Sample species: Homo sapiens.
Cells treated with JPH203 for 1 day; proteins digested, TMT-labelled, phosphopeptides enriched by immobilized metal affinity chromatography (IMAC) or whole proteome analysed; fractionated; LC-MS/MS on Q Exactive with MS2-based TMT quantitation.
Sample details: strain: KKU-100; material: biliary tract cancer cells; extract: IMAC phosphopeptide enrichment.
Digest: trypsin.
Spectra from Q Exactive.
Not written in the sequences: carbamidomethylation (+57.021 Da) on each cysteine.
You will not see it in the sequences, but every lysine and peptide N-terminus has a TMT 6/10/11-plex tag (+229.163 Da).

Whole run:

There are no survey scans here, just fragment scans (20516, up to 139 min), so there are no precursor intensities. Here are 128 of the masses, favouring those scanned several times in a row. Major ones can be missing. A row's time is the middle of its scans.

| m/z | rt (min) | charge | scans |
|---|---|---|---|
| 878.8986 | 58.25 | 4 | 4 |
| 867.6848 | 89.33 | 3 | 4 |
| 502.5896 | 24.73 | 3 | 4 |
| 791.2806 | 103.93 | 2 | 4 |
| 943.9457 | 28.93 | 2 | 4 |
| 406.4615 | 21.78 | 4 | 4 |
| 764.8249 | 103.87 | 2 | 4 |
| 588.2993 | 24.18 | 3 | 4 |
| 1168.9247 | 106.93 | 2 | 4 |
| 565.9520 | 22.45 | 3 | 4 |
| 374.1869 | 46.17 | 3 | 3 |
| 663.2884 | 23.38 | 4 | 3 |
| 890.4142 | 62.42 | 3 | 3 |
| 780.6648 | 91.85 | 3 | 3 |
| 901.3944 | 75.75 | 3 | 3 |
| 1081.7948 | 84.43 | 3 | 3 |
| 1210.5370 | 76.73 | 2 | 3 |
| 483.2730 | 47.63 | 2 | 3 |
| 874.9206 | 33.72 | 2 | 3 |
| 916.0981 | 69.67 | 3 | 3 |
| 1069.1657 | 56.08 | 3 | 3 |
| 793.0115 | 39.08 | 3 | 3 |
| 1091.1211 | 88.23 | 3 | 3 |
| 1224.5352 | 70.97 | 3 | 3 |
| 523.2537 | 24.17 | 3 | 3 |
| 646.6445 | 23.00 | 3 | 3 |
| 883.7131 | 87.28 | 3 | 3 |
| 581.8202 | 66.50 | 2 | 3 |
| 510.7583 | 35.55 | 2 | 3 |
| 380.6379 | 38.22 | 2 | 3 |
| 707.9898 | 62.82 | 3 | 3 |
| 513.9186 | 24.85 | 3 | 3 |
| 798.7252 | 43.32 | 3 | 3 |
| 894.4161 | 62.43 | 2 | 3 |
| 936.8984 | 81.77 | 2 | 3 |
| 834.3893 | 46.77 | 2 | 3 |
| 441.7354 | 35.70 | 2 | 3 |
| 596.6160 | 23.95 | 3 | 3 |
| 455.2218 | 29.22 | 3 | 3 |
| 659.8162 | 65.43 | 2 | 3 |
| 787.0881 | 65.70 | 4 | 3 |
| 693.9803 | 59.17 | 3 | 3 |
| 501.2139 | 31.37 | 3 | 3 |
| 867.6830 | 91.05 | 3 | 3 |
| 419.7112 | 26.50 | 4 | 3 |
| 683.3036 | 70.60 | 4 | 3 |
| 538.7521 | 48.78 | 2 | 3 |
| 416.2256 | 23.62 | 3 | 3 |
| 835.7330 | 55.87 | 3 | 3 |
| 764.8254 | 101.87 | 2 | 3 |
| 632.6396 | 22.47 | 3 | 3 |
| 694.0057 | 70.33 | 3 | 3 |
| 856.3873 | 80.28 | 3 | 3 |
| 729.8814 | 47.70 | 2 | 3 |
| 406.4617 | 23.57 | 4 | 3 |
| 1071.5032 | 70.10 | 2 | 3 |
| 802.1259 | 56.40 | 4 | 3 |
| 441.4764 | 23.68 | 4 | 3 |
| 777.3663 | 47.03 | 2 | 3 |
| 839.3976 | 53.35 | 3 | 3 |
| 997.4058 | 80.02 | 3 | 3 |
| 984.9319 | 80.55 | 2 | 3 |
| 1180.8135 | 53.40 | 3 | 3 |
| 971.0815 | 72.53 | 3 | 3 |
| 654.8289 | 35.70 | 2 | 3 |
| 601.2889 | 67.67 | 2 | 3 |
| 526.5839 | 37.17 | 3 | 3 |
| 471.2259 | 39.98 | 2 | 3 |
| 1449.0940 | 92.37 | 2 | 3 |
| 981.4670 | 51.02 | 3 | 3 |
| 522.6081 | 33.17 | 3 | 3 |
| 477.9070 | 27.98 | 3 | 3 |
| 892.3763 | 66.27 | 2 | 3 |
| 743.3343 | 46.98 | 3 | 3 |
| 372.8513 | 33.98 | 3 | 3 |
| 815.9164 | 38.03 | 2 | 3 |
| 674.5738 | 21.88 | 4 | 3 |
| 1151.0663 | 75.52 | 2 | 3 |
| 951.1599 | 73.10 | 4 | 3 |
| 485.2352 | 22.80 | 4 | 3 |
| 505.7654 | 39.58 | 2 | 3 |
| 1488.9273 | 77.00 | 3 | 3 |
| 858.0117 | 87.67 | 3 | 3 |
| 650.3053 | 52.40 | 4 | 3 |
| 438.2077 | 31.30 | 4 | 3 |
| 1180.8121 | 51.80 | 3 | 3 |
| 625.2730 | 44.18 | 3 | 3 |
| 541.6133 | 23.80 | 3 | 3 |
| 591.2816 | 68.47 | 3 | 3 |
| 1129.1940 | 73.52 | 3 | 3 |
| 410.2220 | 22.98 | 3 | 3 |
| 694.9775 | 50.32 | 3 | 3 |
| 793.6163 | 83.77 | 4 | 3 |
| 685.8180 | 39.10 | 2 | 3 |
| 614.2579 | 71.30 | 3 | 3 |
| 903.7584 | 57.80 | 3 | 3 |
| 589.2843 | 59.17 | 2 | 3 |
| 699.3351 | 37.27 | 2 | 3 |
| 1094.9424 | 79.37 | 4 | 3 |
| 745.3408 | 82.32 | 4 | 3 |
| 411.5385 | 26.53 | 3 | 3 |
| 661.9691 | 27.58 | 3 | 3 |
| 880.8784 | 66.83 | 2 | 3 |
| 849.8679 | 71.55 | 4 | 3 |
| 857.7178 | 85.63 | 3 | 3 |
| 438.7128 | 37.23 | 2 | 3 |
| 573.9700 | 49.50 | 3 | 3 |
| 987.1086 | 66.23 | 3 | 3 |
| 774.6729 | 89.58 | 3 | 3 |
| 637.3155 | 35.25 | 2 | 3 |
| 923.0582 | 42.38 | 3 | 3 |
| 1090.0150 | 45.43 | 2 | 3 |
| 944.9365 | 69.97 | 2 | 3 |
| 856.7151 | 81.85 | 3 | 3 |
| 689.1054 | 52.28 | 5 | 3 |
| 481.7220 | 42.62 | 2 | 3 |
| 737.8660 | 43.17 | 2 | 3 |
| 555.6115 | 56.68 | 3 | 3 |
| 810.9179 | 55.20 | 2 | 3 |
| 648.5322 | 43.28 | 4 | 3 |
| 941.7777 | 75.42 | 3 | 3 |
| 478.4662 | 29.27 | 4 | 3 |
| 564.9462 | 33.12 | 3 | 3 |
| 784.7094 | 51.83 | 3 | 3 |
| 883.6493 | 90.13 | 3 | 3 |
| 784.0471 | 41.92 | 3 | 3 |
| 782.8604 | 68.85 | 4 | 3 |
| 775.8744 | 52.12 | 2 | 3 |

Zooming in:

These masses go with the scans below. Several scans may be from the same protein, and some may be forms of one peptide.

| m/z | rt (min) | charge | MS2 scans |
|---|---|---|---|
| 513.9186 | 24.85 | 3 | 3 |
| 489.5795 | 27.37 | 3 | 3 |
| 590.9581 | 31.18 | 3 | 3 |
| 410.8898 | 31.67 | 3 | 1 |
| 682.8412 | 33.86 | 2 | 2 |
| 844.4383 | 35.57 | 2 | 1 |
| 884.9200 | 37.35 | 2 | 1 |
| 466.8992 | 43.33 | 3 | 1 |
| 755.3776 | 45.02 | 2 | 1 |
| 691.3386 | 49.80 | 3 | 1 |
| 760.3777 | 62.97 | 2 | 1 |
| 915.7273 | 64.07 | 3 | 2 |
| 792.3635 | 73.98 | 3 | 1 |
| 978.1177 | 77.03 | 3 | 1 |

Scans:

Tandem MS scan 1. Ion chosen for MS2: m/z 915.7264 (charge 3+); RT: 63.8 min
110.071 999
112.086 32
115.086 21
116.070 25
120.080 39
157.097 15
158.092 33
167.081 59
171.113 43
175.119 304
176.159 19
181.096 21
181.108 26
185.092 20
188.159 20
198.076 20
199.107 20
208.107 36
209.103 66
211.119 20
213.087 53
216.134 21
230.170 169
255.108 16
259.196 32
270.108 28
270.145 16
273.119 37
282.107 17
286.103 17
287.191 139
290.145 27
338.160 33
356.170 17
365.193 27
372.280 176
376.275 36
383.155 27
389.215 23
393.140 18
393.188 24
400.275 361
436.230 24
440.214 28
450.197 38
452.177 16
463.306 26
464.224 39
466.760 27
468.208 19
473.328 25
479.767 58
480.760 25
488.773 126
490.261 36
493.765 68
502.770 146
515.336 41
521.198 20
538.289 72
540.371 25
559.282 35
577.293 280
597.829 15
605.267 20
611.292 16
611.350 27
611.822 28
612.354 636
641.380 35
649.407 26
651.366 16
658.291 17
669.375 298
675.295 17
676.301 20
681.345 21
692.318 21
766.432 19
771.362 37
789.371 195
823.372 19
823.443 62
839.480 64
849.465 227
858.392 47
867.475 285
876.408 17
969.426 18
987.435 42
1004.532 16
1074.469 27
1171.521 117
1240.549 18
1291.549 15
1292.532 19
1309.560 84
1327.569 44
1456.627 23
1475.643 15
Assigned peaks:
m/z 175.119: y1 +R
m/z 290.145: y2 +D
m/z 389.215: y3 +V
m/z 490.261: y4 +T
m/z 577.293: y5 +S
m/z 692.318: y6 +D
m/z 789.371: y7 +P
m/z 876.408: y8 +S
m/z 287.191: b1 +G
m/z 400.275: b2 +L
m/z 612.354: b4 +PN(deam)
m/z 669.375: b5 +G
m/z 766.432: b6 +P
m/z 867.475: b7 +T
m/z 1004.532: b8 +H
m/z 502.770: b8^2
m/z 538.289: b9^2 +A
m/z 611.822: b10^2 +F
m/z 158.092: y1-NH3
m/z 273.119: y2-NH3
m/z 559.282: y5-H2O
m/z 675.295: y6-NH3
m/z 771.362: y7-H2O
m/z 858.392: y8-H2O
m/z 987.435: y9-H2O
m/z 1074.469: y10-H2O
m/z 1171.521: y11-H2O
m/z 651.366: b5-H2O
m/z 849.465: b7-H2O
m/z 493.765: b8-H2O^2
m/z 259.196: a1
m/z 372.280: a2
m/z 641.380: a5
m/z 839.480: a7
m/z 157.097: internal PS-CO
m/z 167.081: internal PS-H2O
m/z 171.113: internal PT-CO
m/z 181.096: internal PT-H2O
m/z 181.108: internal HA-CO
m/z 185.092: internal PS
m/z 199.107: internal PT
m/z 209.103: internal HA
m/z 213.087: internal PN(deam)
m/z 270.108: internal PN(deam)G
m/z 356.170: internal HAF
m/z 393.188: internal GPTH
m/z 468.208: internal PN(deam)GPT
m/z 605.267: internal PN(deam)GPTH
m/z 110.071: Imm-H
m/z 112.086: Imm-R-NH3
m/z 120.080: Imm-F
m/z 230.170: whole tag
Call: GLPN(deam)GPTHAFS(ph)S(ph)PSESPDSTVDR [probable]
Source protein: Ankyrin repeat domain-containing protein 50 (ANKRD50, Q9ULJ7)

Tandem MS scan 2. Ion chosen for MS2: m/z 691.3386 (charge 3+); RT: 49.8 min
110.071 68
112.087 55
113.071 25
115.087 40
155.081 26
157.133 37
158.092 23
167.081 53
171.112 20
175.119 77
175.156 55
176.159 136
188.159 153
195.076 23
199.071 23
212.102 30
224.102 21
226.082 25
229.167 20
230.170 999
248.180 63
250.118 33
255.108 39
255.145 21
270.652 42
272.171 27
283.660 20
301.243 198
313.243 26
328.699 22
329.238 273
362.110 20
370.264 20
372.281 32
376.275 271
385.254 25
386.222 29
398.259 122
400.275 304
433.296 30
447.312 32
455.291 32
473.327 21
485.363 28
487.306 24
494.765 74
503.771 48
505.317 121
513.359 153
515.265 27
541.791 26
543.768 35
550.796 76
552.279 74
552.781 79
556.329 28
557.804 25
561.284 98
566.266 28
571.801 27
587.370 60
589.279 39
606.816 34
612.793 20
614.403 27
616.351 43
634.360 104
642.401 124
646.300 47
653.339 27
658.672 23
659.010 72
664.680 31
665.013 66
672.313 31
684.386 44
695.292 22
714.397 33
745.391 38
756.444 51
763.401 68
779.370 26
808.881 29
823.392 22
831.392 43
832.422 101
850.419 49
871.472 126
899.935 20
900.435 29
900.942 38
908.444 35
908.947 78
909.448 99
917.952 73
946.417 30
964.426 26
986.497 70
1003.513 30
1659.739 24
Assigned peaks:
m/z 376.275: y1 +K
m/z 505.317: y2 +E
m/z 634.360: y3 +E
m/z 763.401: y4 +E
m/z 329.238: b1 +V
m/z 400.275: b2 +A
m/z 513.359: b3 +L
m/z 642.401: b4 +E
m/z 756.444: b5 +N
m/z 871.472: b6 +D
m/z 986.497: b7 +D
m/z 571.801: b8^2 +R
m/z 487.306: y2-H2O
m/z 616.351: y3-H2O
m/z 745.391: y4-H2O
m/z 832.422: y5-H3PO4
m/z 494.765: y6-H3PO4^2
m/z 552.279: y7-H3PO4^2
m/z 823.392: y12-H3PO4^2
m/z 646.300: b9-H2O^2
m/z 301.243: a1
m/z 372.281: a2
m/z 485.363: a3
m/z 614.403: a4
m/z 658.672: parent-H3PO4^3
m/z 112.087: Imm-R-NH3
m/z 230.170: whole tag
m/z 552.781: y7-H3PO4^2 M+1
Call: VALENDDRS(ph)EEEK [secure]
Source protein: Ataxin-2 (ATXN2, Q99700)

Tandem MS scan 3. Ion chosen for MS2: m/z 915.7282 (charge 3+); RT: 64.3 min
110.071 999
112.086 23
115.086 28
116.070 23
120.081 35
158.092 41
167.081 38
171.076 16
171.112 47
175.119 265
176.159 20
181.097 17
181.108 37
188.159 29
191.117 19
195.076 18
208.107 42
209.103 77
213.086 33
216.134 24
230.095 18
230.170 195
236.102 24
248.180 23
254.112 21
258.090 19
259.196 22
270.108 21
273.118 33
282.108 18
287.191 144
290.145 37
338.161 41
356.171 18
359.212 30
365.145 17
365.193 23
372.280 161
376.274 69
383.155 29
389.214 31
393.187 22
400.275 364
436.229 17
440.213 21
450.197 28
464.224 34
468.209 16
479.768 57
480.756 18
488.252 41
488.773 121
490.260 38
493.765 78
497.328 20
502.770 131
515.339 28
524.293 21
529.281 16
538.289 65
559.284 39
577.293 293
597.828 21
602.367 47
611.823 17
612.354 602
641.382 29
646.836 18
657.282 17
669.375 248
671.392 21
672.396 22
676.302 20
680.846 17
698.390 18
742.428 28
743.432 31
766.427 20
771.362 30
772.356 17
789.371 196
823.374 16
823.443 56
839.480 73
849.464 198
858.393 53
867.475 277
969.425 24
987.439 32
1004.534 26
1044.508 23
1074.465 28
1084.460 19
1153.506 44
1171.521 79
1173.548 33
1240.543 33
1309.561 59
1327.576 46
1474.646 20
Same precursor as scan 1. A modification may sit on another residue here, which would move the fragments between the two sites. The peaks in common include scan 1's b5, b6, y1, y2, y3, y4, y5 and y7.
Assigned peaks:
m/z 175.119: y1 +R
m/z 290.145: y2 +D
m/z 389.214: y3 +V
m/z 490.260: y4 +T
m/z 577.293: y5 +S
m/z 789.371: y7 +PD
m/z 287.191: b1 +G
m/z 400.275: b2 +L
m/z 497.328: b3 +P
m/z 612.354: b4 +N(deam)
m/z 669.375: b5 +G
m/z 766.427: b6 +P
m/z 158.092: y1-NH3
m/z 273.118: y2-NH3
m/z 559.284: y5-H2O
m/z 771.362: y7-H2O
m/z 858.393: y8-H2O
m/z 987.439: y9-H2O
m/z 1074.465: y10-H2O
m/z 1171.521: y11-H2O
m/z 849.464: b7-H3PO4
m/z 493.765: b8-H3PO4^2
m/z 529.281: b9-H3PO4^2
m/z 259.196: a1
m/z 372.280: a2
m/z 641.382: a5
m/z 181.108: internal HA-CO
m/z 209.103: internal HA
m/z 213.086: internal PN(deam)
m/z 270.108: internal PN(deam)G
m/z 356.171: internal HAF
m/z 110.071: Imm-H
m/z 112.086: Imm-R-NH3
m/z 120.081: Imm-F
m/z 230.170: whole tag
Call: GLPN(deam)GPT(ph)HAFS(ph)SPSESPDSTVDR [probable]
Source protein: Ankyrin repeat domain-containing protein 50 (ANKRD50, Q9ULJ7)

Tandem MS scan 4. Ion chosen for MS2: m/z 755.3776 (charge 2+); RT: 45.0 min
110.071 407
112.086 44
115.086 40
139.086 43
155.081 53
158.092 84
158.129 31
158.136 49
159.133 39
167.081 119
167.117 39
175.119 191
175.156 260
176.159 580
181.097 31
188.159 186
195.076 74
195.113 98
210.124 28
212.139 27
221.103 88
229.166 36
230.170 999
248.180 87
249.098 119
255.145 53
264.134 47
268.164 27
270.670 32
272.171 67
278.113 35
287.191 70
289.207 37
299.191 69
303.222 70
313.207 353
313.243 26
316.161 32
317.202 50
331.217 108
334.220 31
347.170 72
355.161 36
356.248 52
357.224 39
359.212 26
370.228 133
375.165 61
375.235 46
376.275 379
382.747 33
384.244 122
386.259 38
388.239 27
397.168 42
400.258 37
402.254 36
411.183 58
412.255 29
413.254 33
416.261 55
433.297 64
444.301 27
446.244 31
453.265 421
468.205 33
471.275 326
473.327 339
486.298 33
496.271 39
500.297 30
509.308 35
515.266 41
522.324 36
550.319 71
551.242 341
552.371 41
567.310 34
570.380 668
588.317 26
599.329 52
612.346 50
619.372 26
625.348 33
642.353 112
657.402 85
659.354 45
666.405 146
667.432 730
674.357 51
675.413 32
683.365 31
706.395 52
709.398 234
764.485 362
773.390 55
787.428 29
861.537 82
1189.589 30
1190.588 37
Assigned peaks:
m/z 376.275: y1 +K
m/z 473.327: y2 +P
m/z 570.380: y3 +P
m/z 667.432: y4 +P
m/z 334.220: y4^2
m/z 764.485: y5 +P
m/z 382.747: y5^2
m/z 861.537: y6 +P
m/z 411.183: b1 +T(ph)
m/z 552.371: y3-H2O
m/z 384.244: b2-H3PO4
m/z 551.242: b3-H3PO4
m/z 706.395: parent-H3PO4^2
m/z 230.170: whole tag
Call: T(ph)AS(ph)PPPPPK [secure]
Source protein: Serine/arginine repetitive matrix protein 1 (SRRM1, Q8IYB3)

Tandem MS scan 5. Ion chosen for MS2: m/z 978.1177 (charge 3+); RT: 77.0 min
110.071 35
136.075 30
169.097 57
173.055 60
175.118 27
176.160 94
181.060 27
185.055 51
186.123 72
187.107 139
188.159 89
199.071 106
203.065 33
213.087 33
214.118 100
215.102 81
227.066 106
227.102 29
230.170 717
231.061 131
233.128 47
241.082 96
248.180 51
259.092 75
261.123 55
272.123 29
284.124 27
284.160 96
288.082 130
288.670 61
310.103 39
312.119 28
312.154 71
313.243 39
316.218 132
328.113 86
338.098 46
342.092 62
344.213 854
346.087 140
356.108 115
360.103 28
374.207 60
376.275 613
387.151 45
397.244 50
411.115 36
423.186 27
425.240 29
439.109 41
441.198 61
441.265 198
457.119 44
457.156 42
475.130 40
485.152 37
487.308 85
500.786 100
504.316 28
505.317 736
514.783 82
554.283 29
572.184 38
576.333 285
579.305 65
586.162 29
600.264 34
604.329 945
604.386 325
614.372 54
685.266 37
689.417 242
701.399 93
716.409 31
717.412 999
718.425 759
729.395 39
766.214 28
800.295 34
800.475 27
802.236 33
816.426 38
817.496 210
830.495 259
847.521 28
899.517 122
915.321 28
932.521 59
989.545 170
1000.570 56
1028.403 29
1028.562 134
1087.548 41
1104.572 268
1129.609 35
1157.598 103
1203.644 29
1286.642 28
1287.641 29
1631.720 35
Assigned peaks:
m/z 376.275: y1 +K
m/z 505.317: y2 +E
m/z 604.386: y3 +V
m/z 718.425: y4 +N
m/z 817.496: y5 +V
m/z 932.521: y6 +D
m/z 989.545: y7 +G
m/z 1104.572: y8 +D
m/z 1203.644: y9 +V
m/z 344.213: b1 +N
m/z 441.265: b2 +P
m/z 604.329: b3 +Y
m/z 717.412: b4 +L
m/z 830.495: b5 +L
m/z 487.308: y2-H2O
m/z 701.399: y4-NH3
m/z 800.475: y5-NH3
m/z 1087.548: y8-NH3
m/z 899.517: b6-H3PO4
m/z 1028.562: b7-H3PO4
m/z 1157.598: b8-H3PO4
m/z 1286.642: b9-H3PO4
m/z 1631.720: b12-H3PO4
m/z 316.218: a1
m/z 576.333: a3
m/z 689.417: a4
m/z 173.055: internal DG
m/z 186.123: internal VN-CO
m/z 187.107: internal DV-CO
m/z 203.065: internal DD-CO
m/z 214.118: internal VN
m/z 215.102: internal DV
m/z 231.061: internal DD
m/z 233.128: internal PY-CO
m/z 241.082: internal EE-H2O
m/z 259.092: internal EE
m/z 261.123: internal PY
m/z 272.123: internal VDG
m/z 288.082: internal DGD
m/z 342.092: internal EDD-H2O
m/z 346.087: internal DDD
m/z 360.103: internal EDD
m/z 374.207: internal PYL
m/z 387.151: internal DVDG
m/z 475.130: internal EDDD
m/z 136.075: Imm-Y
m/z 230.170: whole tag
m/z 1287.641: b9-H3PO4 M+1
Call: NPYLLS(ph)EEEDDDVDGDVNVEK [secure]
Source protein: Ribosome quality control complex subunit NEMF (NEMF, O60524)

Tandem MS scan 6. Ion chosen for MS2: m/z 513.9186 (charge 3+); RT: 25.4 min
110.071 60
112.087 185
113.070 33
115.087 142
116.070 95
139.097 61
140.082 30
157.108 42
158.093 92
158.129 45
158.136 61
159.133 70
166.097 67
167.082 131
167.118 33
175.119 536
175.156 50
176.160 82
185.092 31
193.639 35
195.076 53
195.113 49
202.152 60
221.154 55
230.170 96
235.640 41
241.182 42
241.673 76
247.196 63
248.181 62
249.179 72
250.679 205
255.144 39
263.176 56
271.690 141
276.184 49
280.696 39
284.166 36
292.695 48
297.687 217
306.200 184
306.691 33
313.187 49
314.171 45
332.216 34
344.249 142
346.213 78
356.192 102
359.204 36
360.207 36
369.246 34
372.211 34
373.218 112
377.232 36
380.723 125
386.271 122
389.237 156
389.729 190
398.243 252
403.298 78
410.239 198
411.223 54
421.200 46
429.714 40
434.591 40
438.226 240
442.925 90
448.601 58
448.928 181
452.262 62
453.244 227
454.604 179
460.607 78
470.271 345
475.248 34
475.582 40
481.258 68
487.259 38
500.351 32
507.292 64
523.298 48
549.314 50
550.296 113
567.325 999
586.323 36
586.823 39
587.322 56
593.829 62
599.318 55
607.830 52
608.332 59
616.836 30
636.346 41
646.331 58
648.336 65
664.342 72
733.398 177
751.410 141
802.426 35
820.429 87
Assigned peaks:
m/z 175.119: y1 +R
m/z 373.218: y3 +PT
m/z 470.271: y4 +P
m/z 235.640: y4^2
m/z 567.325: y5 +P
m/z 284.166: y5^2
m/z 386.271: b1 +R
m/z 193.639: b1^2
m/z 271.690: b2^2 +R
m/z 157.108: y1-H2O
m/z 158.093: y1-NH3
m/z 356.192: y3-NH3
m/z 452.262: y4-H2O
m/z 453.244: y4-NH3
m/z 549.314: y5-H2O
m/z 550.296: y5-NH3
m/z 636.346: y6-H3PO4
m/z 733.398: y7-H3PO4
m/z 263.176: b2-NH3^2
m/z 306.200: b3-H3PO4^2
m/z 438.226: b5-H3PO4^2
m/z 481.258: parent-H3PO4^3
m/z 112.087: Imm-R-NH3
m/z 230.170: whole tag
Call: RRS(ph)PS(ph)PPPTR [secure]
Source protein: Serine/arginine repetitive matrix protein 1 (SRRM1, Q8IYB3)

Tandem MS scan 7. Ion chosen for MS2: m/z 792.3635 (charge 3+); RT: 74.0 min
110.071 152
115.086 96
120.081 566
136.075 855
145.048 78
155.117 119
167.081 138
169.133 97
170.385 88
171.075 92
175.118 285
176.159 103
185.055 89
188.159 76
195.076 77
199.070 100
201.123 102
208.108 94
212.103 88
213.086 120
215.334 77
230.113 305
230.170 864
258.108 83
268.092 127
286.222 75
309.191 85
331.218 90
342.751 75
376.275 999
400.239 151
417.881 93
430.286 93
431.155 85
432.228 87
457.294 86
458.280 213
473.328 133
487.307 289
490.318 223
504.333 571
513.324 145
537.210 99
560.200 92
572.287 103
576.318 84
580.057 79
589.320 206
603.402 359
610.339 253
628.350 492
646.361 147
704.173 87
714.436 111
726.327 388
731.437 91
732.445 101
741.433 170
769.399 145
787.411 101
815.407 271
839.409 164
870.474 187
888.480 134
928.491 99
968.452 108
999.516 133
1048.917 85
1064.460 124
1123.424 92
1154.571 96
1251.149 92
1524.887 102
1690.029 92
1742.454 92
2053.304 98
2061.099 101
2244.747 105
Assigned peaks:
m/z 376.275: y1 +K
m/z 504.333: y2 +Q
m/z 603.402: y3 +V
m/z 732.445: y4 +E
m/z 331.218: b1 +T
m/z 726.327: b4 +S(ph)LD
m/z 839.409: b5 +I
m/z 968.452: b6 +E
m/z 487.307: y2-NH3
m/z 714.436: y4-H2O
m/z 400.239: b2-H3PO4
m/z 513.324: b3-H3PO4
m/z 628.350: b4-H3PO4
m/z 741.433: b5-H3PO4
m/z 870.474: b6-H3PO4
m/z 999.516: b7-H3PO4
m/z 136.075: Imm-Y
m/z 230.170: whole tag
Call: TS(ph)LDIEEYS(ph)DTEVQK [favoured]; alternatively TS(ph)LDIEEY(ph)SDTEVQK [outside chance]; alternatively TS(ph)LDIEEYSDT(ph)EVQK [outside chance]
Too few site-determining ions to place the modification firmly.
Source protein: Thiopurine S-methyltransferase (TPMT, P51580)

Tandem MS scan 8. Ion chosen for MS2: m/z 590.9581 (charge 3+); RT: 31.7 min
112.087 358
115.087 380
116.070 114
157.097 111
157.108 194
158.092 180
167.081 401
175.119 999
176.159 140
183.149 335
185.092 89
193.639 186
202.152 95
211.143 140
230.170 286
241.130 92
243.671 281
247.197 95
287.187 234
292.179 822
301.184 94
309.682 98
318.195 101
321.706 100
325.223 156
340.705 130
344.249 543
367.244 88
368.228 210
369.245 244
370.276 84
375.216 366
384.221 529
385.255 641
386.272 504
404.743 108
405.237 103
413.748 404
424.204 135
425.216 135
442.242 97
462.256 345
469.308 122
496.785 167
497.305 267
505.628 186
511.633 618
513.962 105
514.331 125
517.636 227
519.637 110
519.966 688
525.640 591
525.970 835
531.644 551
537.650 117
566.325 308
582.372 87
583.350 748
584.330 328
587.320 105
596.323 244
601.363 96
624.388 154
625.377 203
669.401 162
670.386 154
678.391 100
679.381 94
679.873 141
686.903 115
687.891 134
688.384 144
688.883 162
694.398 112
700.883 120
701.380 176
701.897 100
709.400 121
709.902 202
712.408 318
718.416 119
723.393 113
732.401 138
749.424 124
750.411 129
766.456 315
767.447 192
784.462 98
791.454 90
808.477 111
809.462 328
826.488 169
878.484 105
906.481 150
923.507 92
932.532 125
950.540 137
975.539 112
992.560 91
Assigned peaks:
m/z 175.119: y1 +R
m/z 385.255: y3 +PI
m/z 321.706: y5^2 +TR
m/z 826.488: y7 +PS
m/z 413.748: y7^2
m/z 386.272: b1 +R
m/z 193.639: b1^2
m/z 514.331: b2 +Q
m/z 157.108: y1-H2O
m/z 158.092: y1-NH3
m/z 367.244: y3-H2O
m/z 368.228: y3-NH3
m/z 624.388: y5-H2O
m/z 625.377: y5-NH3
m/z 712.408: y6-NH3
m/z 808.477: y7-H2O
m/z 809.462: y7-NH3
m/z 404.743: y7-H2O^2
m/z 405.237: y7-NH3^2
m/z 992.560: y9-H3PO4
m/z 496.785: y9-H3PO4^2
m/z 497.305: b2-NH3
m/z 583.350: b3-H3PO4
m/z 292.179: b3-H3PO4^2
m/z 340.705: b4-H3PO4^2
m/z 424.204: b5-H3PO4^2
m/z 442.242: internal PSTR
m/z 112.087: Imm-R-NH3
m/z 230.170: whole tag
Call: RQS(ph)PS(ph)PSTRPIR [secure]
Source protein: Serine/arginine repetitive matrix protein 1 (SRRM1, Q8IYB3)

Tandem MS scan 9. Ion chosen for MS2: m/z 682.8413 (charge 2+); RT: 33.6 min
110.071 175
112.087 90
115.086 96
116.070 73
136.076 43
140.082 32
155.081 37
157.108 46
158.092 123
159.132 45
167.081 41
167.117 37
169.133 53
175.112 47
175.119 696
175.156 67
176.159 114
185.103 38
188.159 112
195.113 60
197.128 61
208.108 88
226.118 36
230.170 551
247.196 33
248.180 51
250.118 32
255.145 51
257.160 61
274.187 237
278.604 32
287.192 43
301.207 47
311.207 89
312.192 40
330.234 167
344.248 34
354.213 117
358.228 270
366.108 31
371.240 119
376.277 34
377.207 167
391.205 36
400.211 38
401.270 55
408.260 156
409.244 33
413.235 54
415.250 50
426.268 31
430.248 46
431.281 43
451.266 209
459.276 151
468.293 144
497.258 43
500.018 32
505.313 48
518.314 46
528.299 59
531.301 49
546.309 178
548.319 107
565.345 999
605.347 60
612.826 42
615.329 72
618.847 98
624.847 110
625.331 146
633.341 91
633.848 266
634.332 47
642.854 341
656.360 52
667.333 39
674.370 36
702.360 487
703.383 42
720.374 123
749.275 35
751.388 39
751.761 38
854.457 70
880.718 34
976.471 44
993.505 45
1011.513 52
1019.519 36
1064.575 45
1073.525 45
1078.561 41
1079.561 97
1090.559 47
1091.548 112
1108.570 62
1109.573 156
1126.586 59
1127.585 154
Assigned peaks:
m/z 175.119: y1 +R
m/z 274.187: y2 +V
m/z 371.240: y3 +P
m/z 468.293: y4 +P
m/z 565.345: y5 +P
m/z 358.228: b1 +Q
m/z 459.276: b2 +T
m/z 546.309: b3 +S
m/z 633.341: b4 +S
m/z 157.108: y1-H2O
m/z 158.092: y1-NH3
m/z 257.160: y2-NH3
m/z 354.213: y3-NH3
m/z 451.266: y4-NH3
m/z 548.319: y5-NH3
m/z 528.299: b3-H2O
m/z 615.329: b4-H2O
m/z 702.360: b5-H3PO4
m/z 330.234: a1
m/z 431.281: a2
m/z 518.314: a3
m/z 605.347: a4
m/z 633.848: parent-H3PO4^2
m/z 167.117: internal PP-CO
m/z 169.133: internal PV-CO
m/z 195.113: internal PP
m/z 197.128: internal PV
m/z 112.087: Imm-R-NH3
m/z 230.170: whole tag
Call: QTSSS(ph)PPPVR [probable]
Source protein: Serine/arginine repetitive matrix protein 1 (SRRM1, Q8IYB3)

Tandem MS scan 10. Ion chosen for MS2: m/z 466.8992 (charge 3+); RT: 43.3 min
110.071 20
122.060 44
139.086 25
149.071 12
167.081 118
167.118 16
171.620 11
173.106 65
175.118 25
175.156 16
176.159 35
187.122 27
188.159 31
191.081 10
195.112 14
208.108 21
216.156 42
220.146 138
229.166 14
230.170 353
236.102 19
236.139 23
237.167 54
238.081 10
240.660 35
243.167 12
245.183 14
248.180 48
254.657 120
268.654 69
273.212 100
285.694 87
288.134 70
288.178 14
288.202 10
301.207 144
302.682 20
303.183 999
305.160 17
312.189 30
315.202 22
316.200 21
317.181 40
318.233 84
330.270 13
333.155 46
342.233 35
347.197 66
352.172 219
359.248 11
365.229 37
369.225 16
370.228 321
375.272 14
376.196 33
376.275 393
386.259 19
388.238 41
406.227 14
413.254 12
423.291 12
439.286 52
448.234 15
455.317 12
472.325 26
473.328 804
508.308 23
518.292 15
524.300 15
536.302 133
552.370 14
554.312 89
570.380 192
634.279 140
Assigned peaks:
m/z 376.275: y1 +K
m/z 473.328: y2 +P
m/z 237.167: y2^2
m/z 570.380: y3 +P
m/z 285.694: y3^2
m/z 301.207: b1 +A
m/z 359.248: y1-NH3
m/z 455.317: y2-H2O
m/z 552.370: y3-H2O
m/z 370.228: b2-H3PO4
m/z 634.279: b4-H3PO4
m/z 273.212: a1
m/z 230.170: whole tag
Call: AS(ph)PS(ph)PPPK [secure]
Source protein: Serine/arginine repetitive matrix protein 1 (SRRM1, Q8IYB3)

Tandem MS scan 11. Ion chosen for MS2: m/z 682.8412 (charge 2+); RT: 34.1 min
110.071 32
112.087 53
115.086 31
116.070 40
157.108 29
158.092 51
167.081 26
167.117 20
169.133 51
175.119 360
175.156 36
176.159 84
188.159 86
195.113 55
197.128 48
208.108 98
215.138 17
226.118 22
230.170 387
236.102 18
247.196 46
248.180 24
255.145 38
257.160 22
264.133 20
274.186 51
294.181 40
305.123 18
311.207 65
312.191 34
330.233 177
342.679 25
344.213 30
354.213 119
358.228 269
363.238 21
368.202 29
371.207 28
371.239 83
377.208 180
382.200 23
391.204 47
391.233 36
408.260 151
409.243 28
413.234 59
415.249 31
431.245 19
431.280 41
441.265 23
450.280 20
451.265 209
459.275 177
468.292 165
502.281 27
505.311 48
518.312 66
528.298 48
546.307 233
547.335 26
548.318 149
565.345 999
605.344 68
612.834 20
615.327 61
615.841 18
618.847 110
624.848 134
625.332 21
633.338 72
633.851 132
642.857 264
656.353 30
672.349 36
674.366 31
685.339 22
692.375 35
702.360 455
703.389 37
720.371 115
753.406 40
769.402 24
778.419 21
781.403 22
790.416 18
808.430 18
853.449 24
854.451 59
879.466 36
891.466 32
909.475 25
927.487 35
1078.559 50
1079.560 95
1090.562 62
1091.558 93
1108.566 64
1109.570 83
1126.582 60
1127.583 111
Same precursor as scan 9. The peaks in common include that scan's b2, b3, b4, y1, y2, y3, y4 and y5.
Assigned peaks:
m/z 175.119: y1 +R
m/z 274.186: y2 +V
m/z 371.239: y3 +P
m/z 468.292: y4 +P
m/z 565.345: y5 +P
m/z 358.228: b1 +Q
m/z 459.275: b2 +T
m/z 546.307: b3 +S
m/z 633.338: b4 +S
m/z 157.108: y1-H2O
m/z 158.092: y1-NH3
m/z 257.160: y2-NH3
m/z 354.213: y3-NH3
m/z 450.280: y4-H2O
m/z 451.265: y4-NH3
m/z 548.318: y5-NH3
m/z 808.430: y8-H3PO4
m/z 909.475: y9-H3PO4
m/z 441.265: b2-H2O
m/z 528.298: b3-H2O
m/z 615.327: b4-H2O
m/z 702.360: b5-H3PO4
m/z 330.233: a1
m/z 431.280: a2
m/z 518.312: a3
m/z 605.344: a4
m/z 633.851: parent-H3PO4^2
m/z 167.117: internal PP-CO
m/z 169.133: internal PV-CO
m/z 195.113: internal PP
m/z 197.128: internal PV
m/z 294.181: internal PPV
m/z 391.233: internal PPPV
m/z 112.087: Imm-R-NH3
m/z 230.170: whole tag
Call: QTSSS(ph)PPPVR [secure]
Source protein: Serine/arginine repetitive matrix protein 1 (SRRM1, Q8IYB3)

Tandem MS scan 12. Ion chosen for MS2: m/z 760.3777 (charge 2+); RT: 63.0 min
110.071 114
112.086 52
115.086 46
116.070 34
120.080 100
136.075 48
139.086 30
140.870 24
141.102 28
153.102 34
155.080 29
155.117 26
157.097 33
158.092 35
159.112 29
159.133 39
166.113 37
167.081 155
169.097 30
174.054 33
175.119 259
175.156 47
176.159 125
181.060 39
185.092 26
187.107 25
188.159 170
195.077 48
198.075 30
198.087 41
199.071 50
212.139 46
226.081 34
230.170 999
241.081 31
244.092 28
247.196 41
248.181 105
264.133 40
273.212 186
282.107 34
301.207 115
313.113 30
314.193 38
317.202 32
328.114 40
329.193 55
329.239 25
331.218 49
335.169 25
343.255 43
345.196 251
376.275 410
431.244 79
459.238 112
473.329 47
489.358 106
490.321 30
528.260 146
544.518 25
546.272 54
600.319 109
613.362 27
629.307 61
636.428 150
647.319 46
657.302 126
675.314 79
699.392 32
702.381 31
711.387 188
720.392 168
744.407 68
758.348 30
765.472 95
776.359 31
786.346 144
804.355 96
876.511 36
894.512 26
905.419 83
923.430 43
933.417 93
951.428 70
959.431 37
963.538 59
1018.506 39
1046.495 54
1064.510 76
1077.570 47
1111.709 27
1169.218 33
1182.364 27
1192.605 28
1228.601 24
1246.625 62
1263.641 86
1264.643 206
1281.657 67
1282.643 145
Assigned peaks:
m/z 376.275: y1 +K
m/z 489.358: y2 +L
m/z 636.428: y3 +F
m/z 765.472: y4 +E
m/z 894.512: y5 +E
m/z 345.196: b1 +D
m/z 459.238: b2 +N
m/z 963.538: y6-H3PO4
m/z 1077.570: y7-H3PO4
m/z 528.260: b3-H3PO4
m/z 657.302: b4-H3PO4
m/z 786.346: b5-H3PO4
m/z 933.417: b6-H3PO4
m/z 1046.495: b7-H3PO4
m/z 317.202: a1
m/z 431.244: a2
m/z 711.387: parent-H3PO4^2
m/z 120.080: Imm-F
m/z 230.170: whole tag
Call: DNS(ph)EEFLK [secure]
Source protein: Ataxin-2 (ATXN2, Q99700)

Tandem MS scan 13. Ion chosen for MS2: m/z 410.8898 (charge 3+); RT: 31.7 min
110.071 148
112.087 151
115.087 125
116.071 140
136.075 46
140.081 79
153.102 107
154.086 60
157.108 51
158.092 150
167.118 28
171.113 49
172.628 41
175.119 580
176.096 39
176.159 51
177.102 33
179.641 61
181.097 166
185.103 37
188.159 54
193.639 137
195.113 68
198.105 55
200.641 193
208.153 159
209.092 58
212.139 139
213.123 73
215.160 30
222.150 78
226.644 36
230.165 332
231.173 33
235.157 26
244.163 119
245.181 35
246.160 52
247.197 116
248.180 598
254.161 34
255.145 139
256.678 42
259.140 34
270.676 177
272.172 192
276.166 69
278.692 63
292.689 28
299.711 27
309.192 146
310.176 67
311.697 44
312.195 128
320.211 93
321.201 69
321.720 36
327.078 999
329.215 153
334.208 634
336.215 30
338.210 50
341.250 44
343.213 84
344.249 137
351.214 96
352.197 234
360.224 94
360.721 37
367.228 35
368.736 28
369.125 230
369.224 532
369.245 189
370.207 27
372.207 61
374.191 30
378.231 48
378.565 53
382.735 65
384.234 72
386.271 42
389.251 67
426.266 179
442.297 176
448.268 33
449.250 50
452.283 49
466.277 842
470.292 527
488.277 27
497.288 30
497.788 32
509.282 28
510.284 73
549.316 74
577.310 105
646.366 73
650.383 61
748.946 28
Assigned peaks:
m/z 175.119: y1 +R
m/z 272.172: y2 +P
m/z 369.224: y3 +P
m/z 466.277: y4 +P
m/z 386.271: b1 +R
m/z 193.639: b1^2
m/z 244.163: b2^2 +T
m/z 292.689: b3^2 +P
m/z 157.108: y1-H2O
m/z 158.092: y1-NH3
m/z 254.161: y2-H2O
m/z 255.145: y2-NH3
m/z 351.214: y3-H2O
m/z 352.197: y3-NH3
m/z 448.268: y4-H2O
m/z 449.250: y4-NH3
m/z 549.316: y5-H3PO4
m/z 646.366: y6-H3PO4
m/z 470.292: b2-NH3
m/z 235.157: b2-H2O^2
m/z 334.208: b4-H3PO4^2
m/z 374.191: b4-H2O^2
m/z 382.735: b5-H3PO4^2
m/z 378.231: parent-H3PO4^3
m/z 112.087: Imm-R-NH3
m/z 378.565: parent-H3PO4^3 M+1
Call: RTPT(ph)PPPR [secure]
Source protein: Serine/arginine repetitive matrix protein 1 (SRRM1, Q8IYB3)

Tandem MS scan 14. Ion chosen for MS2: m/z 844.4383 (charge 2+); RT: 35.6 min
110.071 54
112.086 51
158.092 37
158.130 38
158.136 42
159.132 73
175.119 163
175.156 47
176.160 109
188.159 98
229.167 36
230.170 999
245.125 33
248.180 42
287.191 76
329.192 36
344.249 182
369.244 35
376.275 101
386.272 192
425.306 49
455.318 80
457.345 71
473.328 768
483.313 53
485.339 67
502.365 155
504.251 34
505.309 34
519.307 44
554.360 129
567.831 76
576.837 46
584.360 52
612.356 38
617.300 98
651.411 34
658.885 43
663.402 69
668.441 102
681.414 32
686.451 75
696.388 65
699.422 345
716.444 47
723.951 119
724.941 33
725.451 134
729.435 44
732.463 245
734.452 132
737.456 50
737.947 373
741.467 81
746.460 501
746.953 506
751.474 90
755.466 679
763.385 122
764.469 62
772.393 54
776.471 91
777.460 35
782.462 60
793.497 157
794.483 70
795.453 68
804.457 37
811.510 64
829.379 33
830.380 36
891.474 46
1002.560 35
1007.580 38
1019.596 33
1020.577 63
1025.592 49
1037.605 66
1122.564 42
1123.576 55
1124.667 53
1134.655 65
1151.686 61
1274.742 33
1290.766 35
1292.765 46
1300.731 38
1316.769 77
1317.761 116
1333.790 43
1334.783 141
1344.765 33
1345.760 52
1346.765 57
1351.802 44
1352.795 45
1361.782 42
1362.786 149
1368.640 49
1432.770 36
Assigned peaks:
m/z 376.275: y1 +K
m/z 473.328: y2 +P
m/z 699.422: y4 +PE
m/z 386.272: b1 +R
m/z 485.339: b2 +V
m/z 455.318: y2-H2O
m/z 584.360: y3-H2O
m/z 681.414: y4-H2O
m/z 782.462: y5-H3PO4
m/z 554.360: b3-H3PO4
m/z 891.474: b5-H3PO4
m/z 457.345: a2
m/z 795.453: parent-H3PO4^2
m/z 112.086: Imm-R-NH3
m/z 230.170: whole tag
Call: RVS(ph)RT(ph)PEPK [secure]
Source protein: Serine/arginine repetitive matrix protein 1 (SRRM1, Q8IYB3)

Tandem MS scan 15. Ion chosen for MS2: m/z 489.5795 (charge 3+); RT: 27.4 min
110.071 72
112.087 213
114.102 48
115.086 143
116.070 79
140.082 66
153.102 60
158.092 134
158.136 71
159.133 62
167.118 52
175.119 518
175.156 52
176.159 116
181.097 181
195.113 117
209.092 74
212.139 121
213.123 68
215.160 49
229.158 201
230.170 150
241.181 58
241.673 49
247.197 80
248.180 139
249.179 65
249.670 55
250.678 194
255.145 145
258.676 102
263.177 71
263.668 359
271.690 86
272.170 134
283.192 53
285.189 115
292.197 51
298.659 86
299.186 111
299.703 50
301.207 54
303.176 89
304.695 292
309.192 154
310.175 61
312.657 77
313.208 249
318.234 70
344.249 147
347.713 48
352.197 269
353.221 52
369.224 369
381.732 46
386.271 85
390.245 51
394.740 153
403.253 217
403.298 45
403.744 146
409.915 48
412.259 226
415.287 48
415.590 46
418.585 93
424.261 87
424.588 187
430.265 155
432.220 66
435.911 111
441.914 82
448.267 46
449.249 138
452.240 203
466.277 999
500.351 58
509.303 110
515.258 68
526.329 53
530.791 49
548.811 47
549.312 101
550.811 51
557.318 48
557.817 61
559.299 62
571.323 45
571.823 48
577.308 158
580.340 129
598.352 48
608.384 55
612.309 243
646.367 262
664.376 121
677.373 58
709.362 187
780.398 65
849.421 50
Relative to scan 13, this peptide measures about 236.07 Da heavier. Shared peaks include that scan's b1, y1, y2, y3 and y4.
Assigned peaks:
m/z 175.119: y1 +R
m/z 272.170: y2 +P
m/z 369.224: y3 +P
m/z 466.277: y4 +P
m/z 386.271: b1 +R
m/z 271.690: b2^2 +R
m/z 158.092: y1-NH3
m/z 255.145: y2-NH3
m/z 352.197: y3-NH3
m/z 448.267: y4-H2O
m/z 449.249: y4-NH3
m/z 549.312: y5-H3PO4
m/z 646.367: y6-H3PO4
m/z 263.177: b2-NH3^2
m/z 313.208: b3-H3PO4^2
m/z 452.240: b5-H3PO4^2
m/z 112.087: Imm-R-NH3
m/z 230.170: whole tag
Call: RRT(ph)PT(ph)PPPR [secure]
Source protein: Serine/arginine repetitive matrix protein 1 (SRRM1, Q8IYB3)

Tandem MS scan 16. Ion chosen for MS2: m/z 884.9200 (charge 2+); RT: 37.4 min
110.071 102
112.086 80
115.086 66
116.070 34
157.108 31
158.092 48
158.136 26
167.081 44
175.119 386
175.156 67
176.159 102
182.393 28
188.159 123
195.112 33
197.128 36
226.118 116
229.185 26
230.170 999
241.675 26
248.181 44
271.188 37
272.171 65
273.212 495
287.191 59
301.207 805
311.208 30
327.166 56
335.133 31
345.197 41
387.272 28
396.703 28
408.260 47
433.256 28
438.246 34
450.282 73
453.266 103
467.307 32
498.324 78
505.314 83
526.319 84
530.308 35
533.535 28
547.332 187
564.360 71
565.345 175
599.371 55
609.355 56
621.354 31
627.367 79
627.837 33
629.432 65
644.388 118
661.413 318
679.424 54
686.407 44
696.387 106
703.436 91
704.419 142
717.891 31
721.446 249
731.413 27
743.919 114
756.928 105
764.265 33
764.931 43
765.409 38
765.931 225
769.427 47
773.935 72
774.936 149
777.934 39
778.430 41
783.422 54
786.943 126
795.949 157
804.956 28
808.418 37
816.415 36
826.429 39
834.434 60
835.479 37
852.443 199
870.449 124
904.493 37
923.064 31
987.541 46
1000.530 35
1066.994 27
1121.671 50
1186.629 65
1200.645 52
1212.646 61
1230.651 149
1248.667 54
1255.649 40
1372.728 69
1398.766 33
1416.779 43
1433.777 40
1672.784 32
Assigned peaks:
m/z 175.119: y1 +R
m/z 721.446: y6
m/z 301.207: b1 +A
m/z 526.319: b3 +PQ
m/z 627.367: b4 +T
m/z 157.108: y1-H2O
m/z 158.092: y1-NH3
m/z 704.419: y6-NH3
m/z 609.355: b4-H2O
m/z 696.387: b5-H2O
m/z 783.422: b6-H3PO4
m/z 273.212: a1
m/z 498.324: a3
m/z 599.371: a4
m/z 327.166: internal PQT
m/z 450.282: internal PPVR
m/z 547.332: internal PPPVR
m/z 112.086: Imm-R-NH3
m/z 230.170: whole tag
Call: APQTSS(ph)S(ph)PPPVRR [uncertain]; alternatively APQTS(ph)SS(ph)PPPVRR [uncertain]
Too few site-determining ions to place the modification firmly.
Source protein: Serine/arginine repetitive matrix protein 1 (SRRM1, Q8IYB3)

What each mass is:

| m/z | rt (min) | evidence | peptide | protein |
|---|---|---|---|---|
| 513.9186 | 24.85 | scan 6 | RRS(ph)PS(ph)PPPTR | SRRM1 |
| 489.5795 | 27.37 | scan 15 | RRT(ph)PT(ph)PPPR | SRRM1 |
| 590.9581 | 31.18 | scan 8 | RQS(ph)PS(ph)PSTRPIR | SRRM1 |
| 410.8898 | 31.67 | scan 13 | RTPT(ph)PPPR | SRRM1 |
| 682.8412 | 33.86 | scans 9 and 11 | QTSSS(ph)PPPVR | SRRM1 |
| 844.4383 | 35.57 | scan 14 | RVS(ph)RT(ph)PEPK | SRRM1 |
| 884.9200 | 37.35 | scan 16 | APQTSS(ph)S(ph)PPPVRR (site uncertain) | SRRM1 |
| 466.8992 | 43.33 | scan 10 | AS(ph)PS(ph)PPPK | SRRM1 |
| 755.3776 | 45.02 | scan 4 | T(ph)AS(ph)PPPPPK | SRRM1 |
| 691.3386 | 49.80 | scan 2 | VALENDDRS(ph)EEEK | ATXN2 |
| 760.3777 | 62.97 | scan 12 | DNS(ph)EEFLK | ATXN2 |
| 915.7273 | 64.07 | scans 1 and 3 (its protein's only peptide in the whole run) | GLPN(deam)GPTHAFS(ph)S(ph)PSESPDSTVDR | ANKRD50 (rests on one peptide) |
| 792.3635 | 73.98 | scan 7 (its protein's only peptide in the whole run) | TS(ph)LDIEEYS(ph)DTEVQK (site uncertain) | TPMT (rests on one peptide) |
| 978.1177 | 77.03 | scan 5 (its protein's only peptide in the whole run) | NPYLLS(ph)EEEDDDVDGDVNVEK | NEMF (rests on one peptide) |

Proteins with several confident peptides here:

- Scans 2 and 12: 2 peptides of Ataxin-2 (ATXN2, Q99700). These scans cover residues 429-436 and 458-470 of its 1313 residues.
- Scans 4, 6, 8, 9, 10, 11, 13, 14, 15 and 16: 9 peptides of Serine/arginine repetitive matrix protein 1 (SRRM1, Q8IYB3). These scans cover residues 547-556, 570-578, 614-622, 625-632, 690-702 and 711-731 of its 904 residues.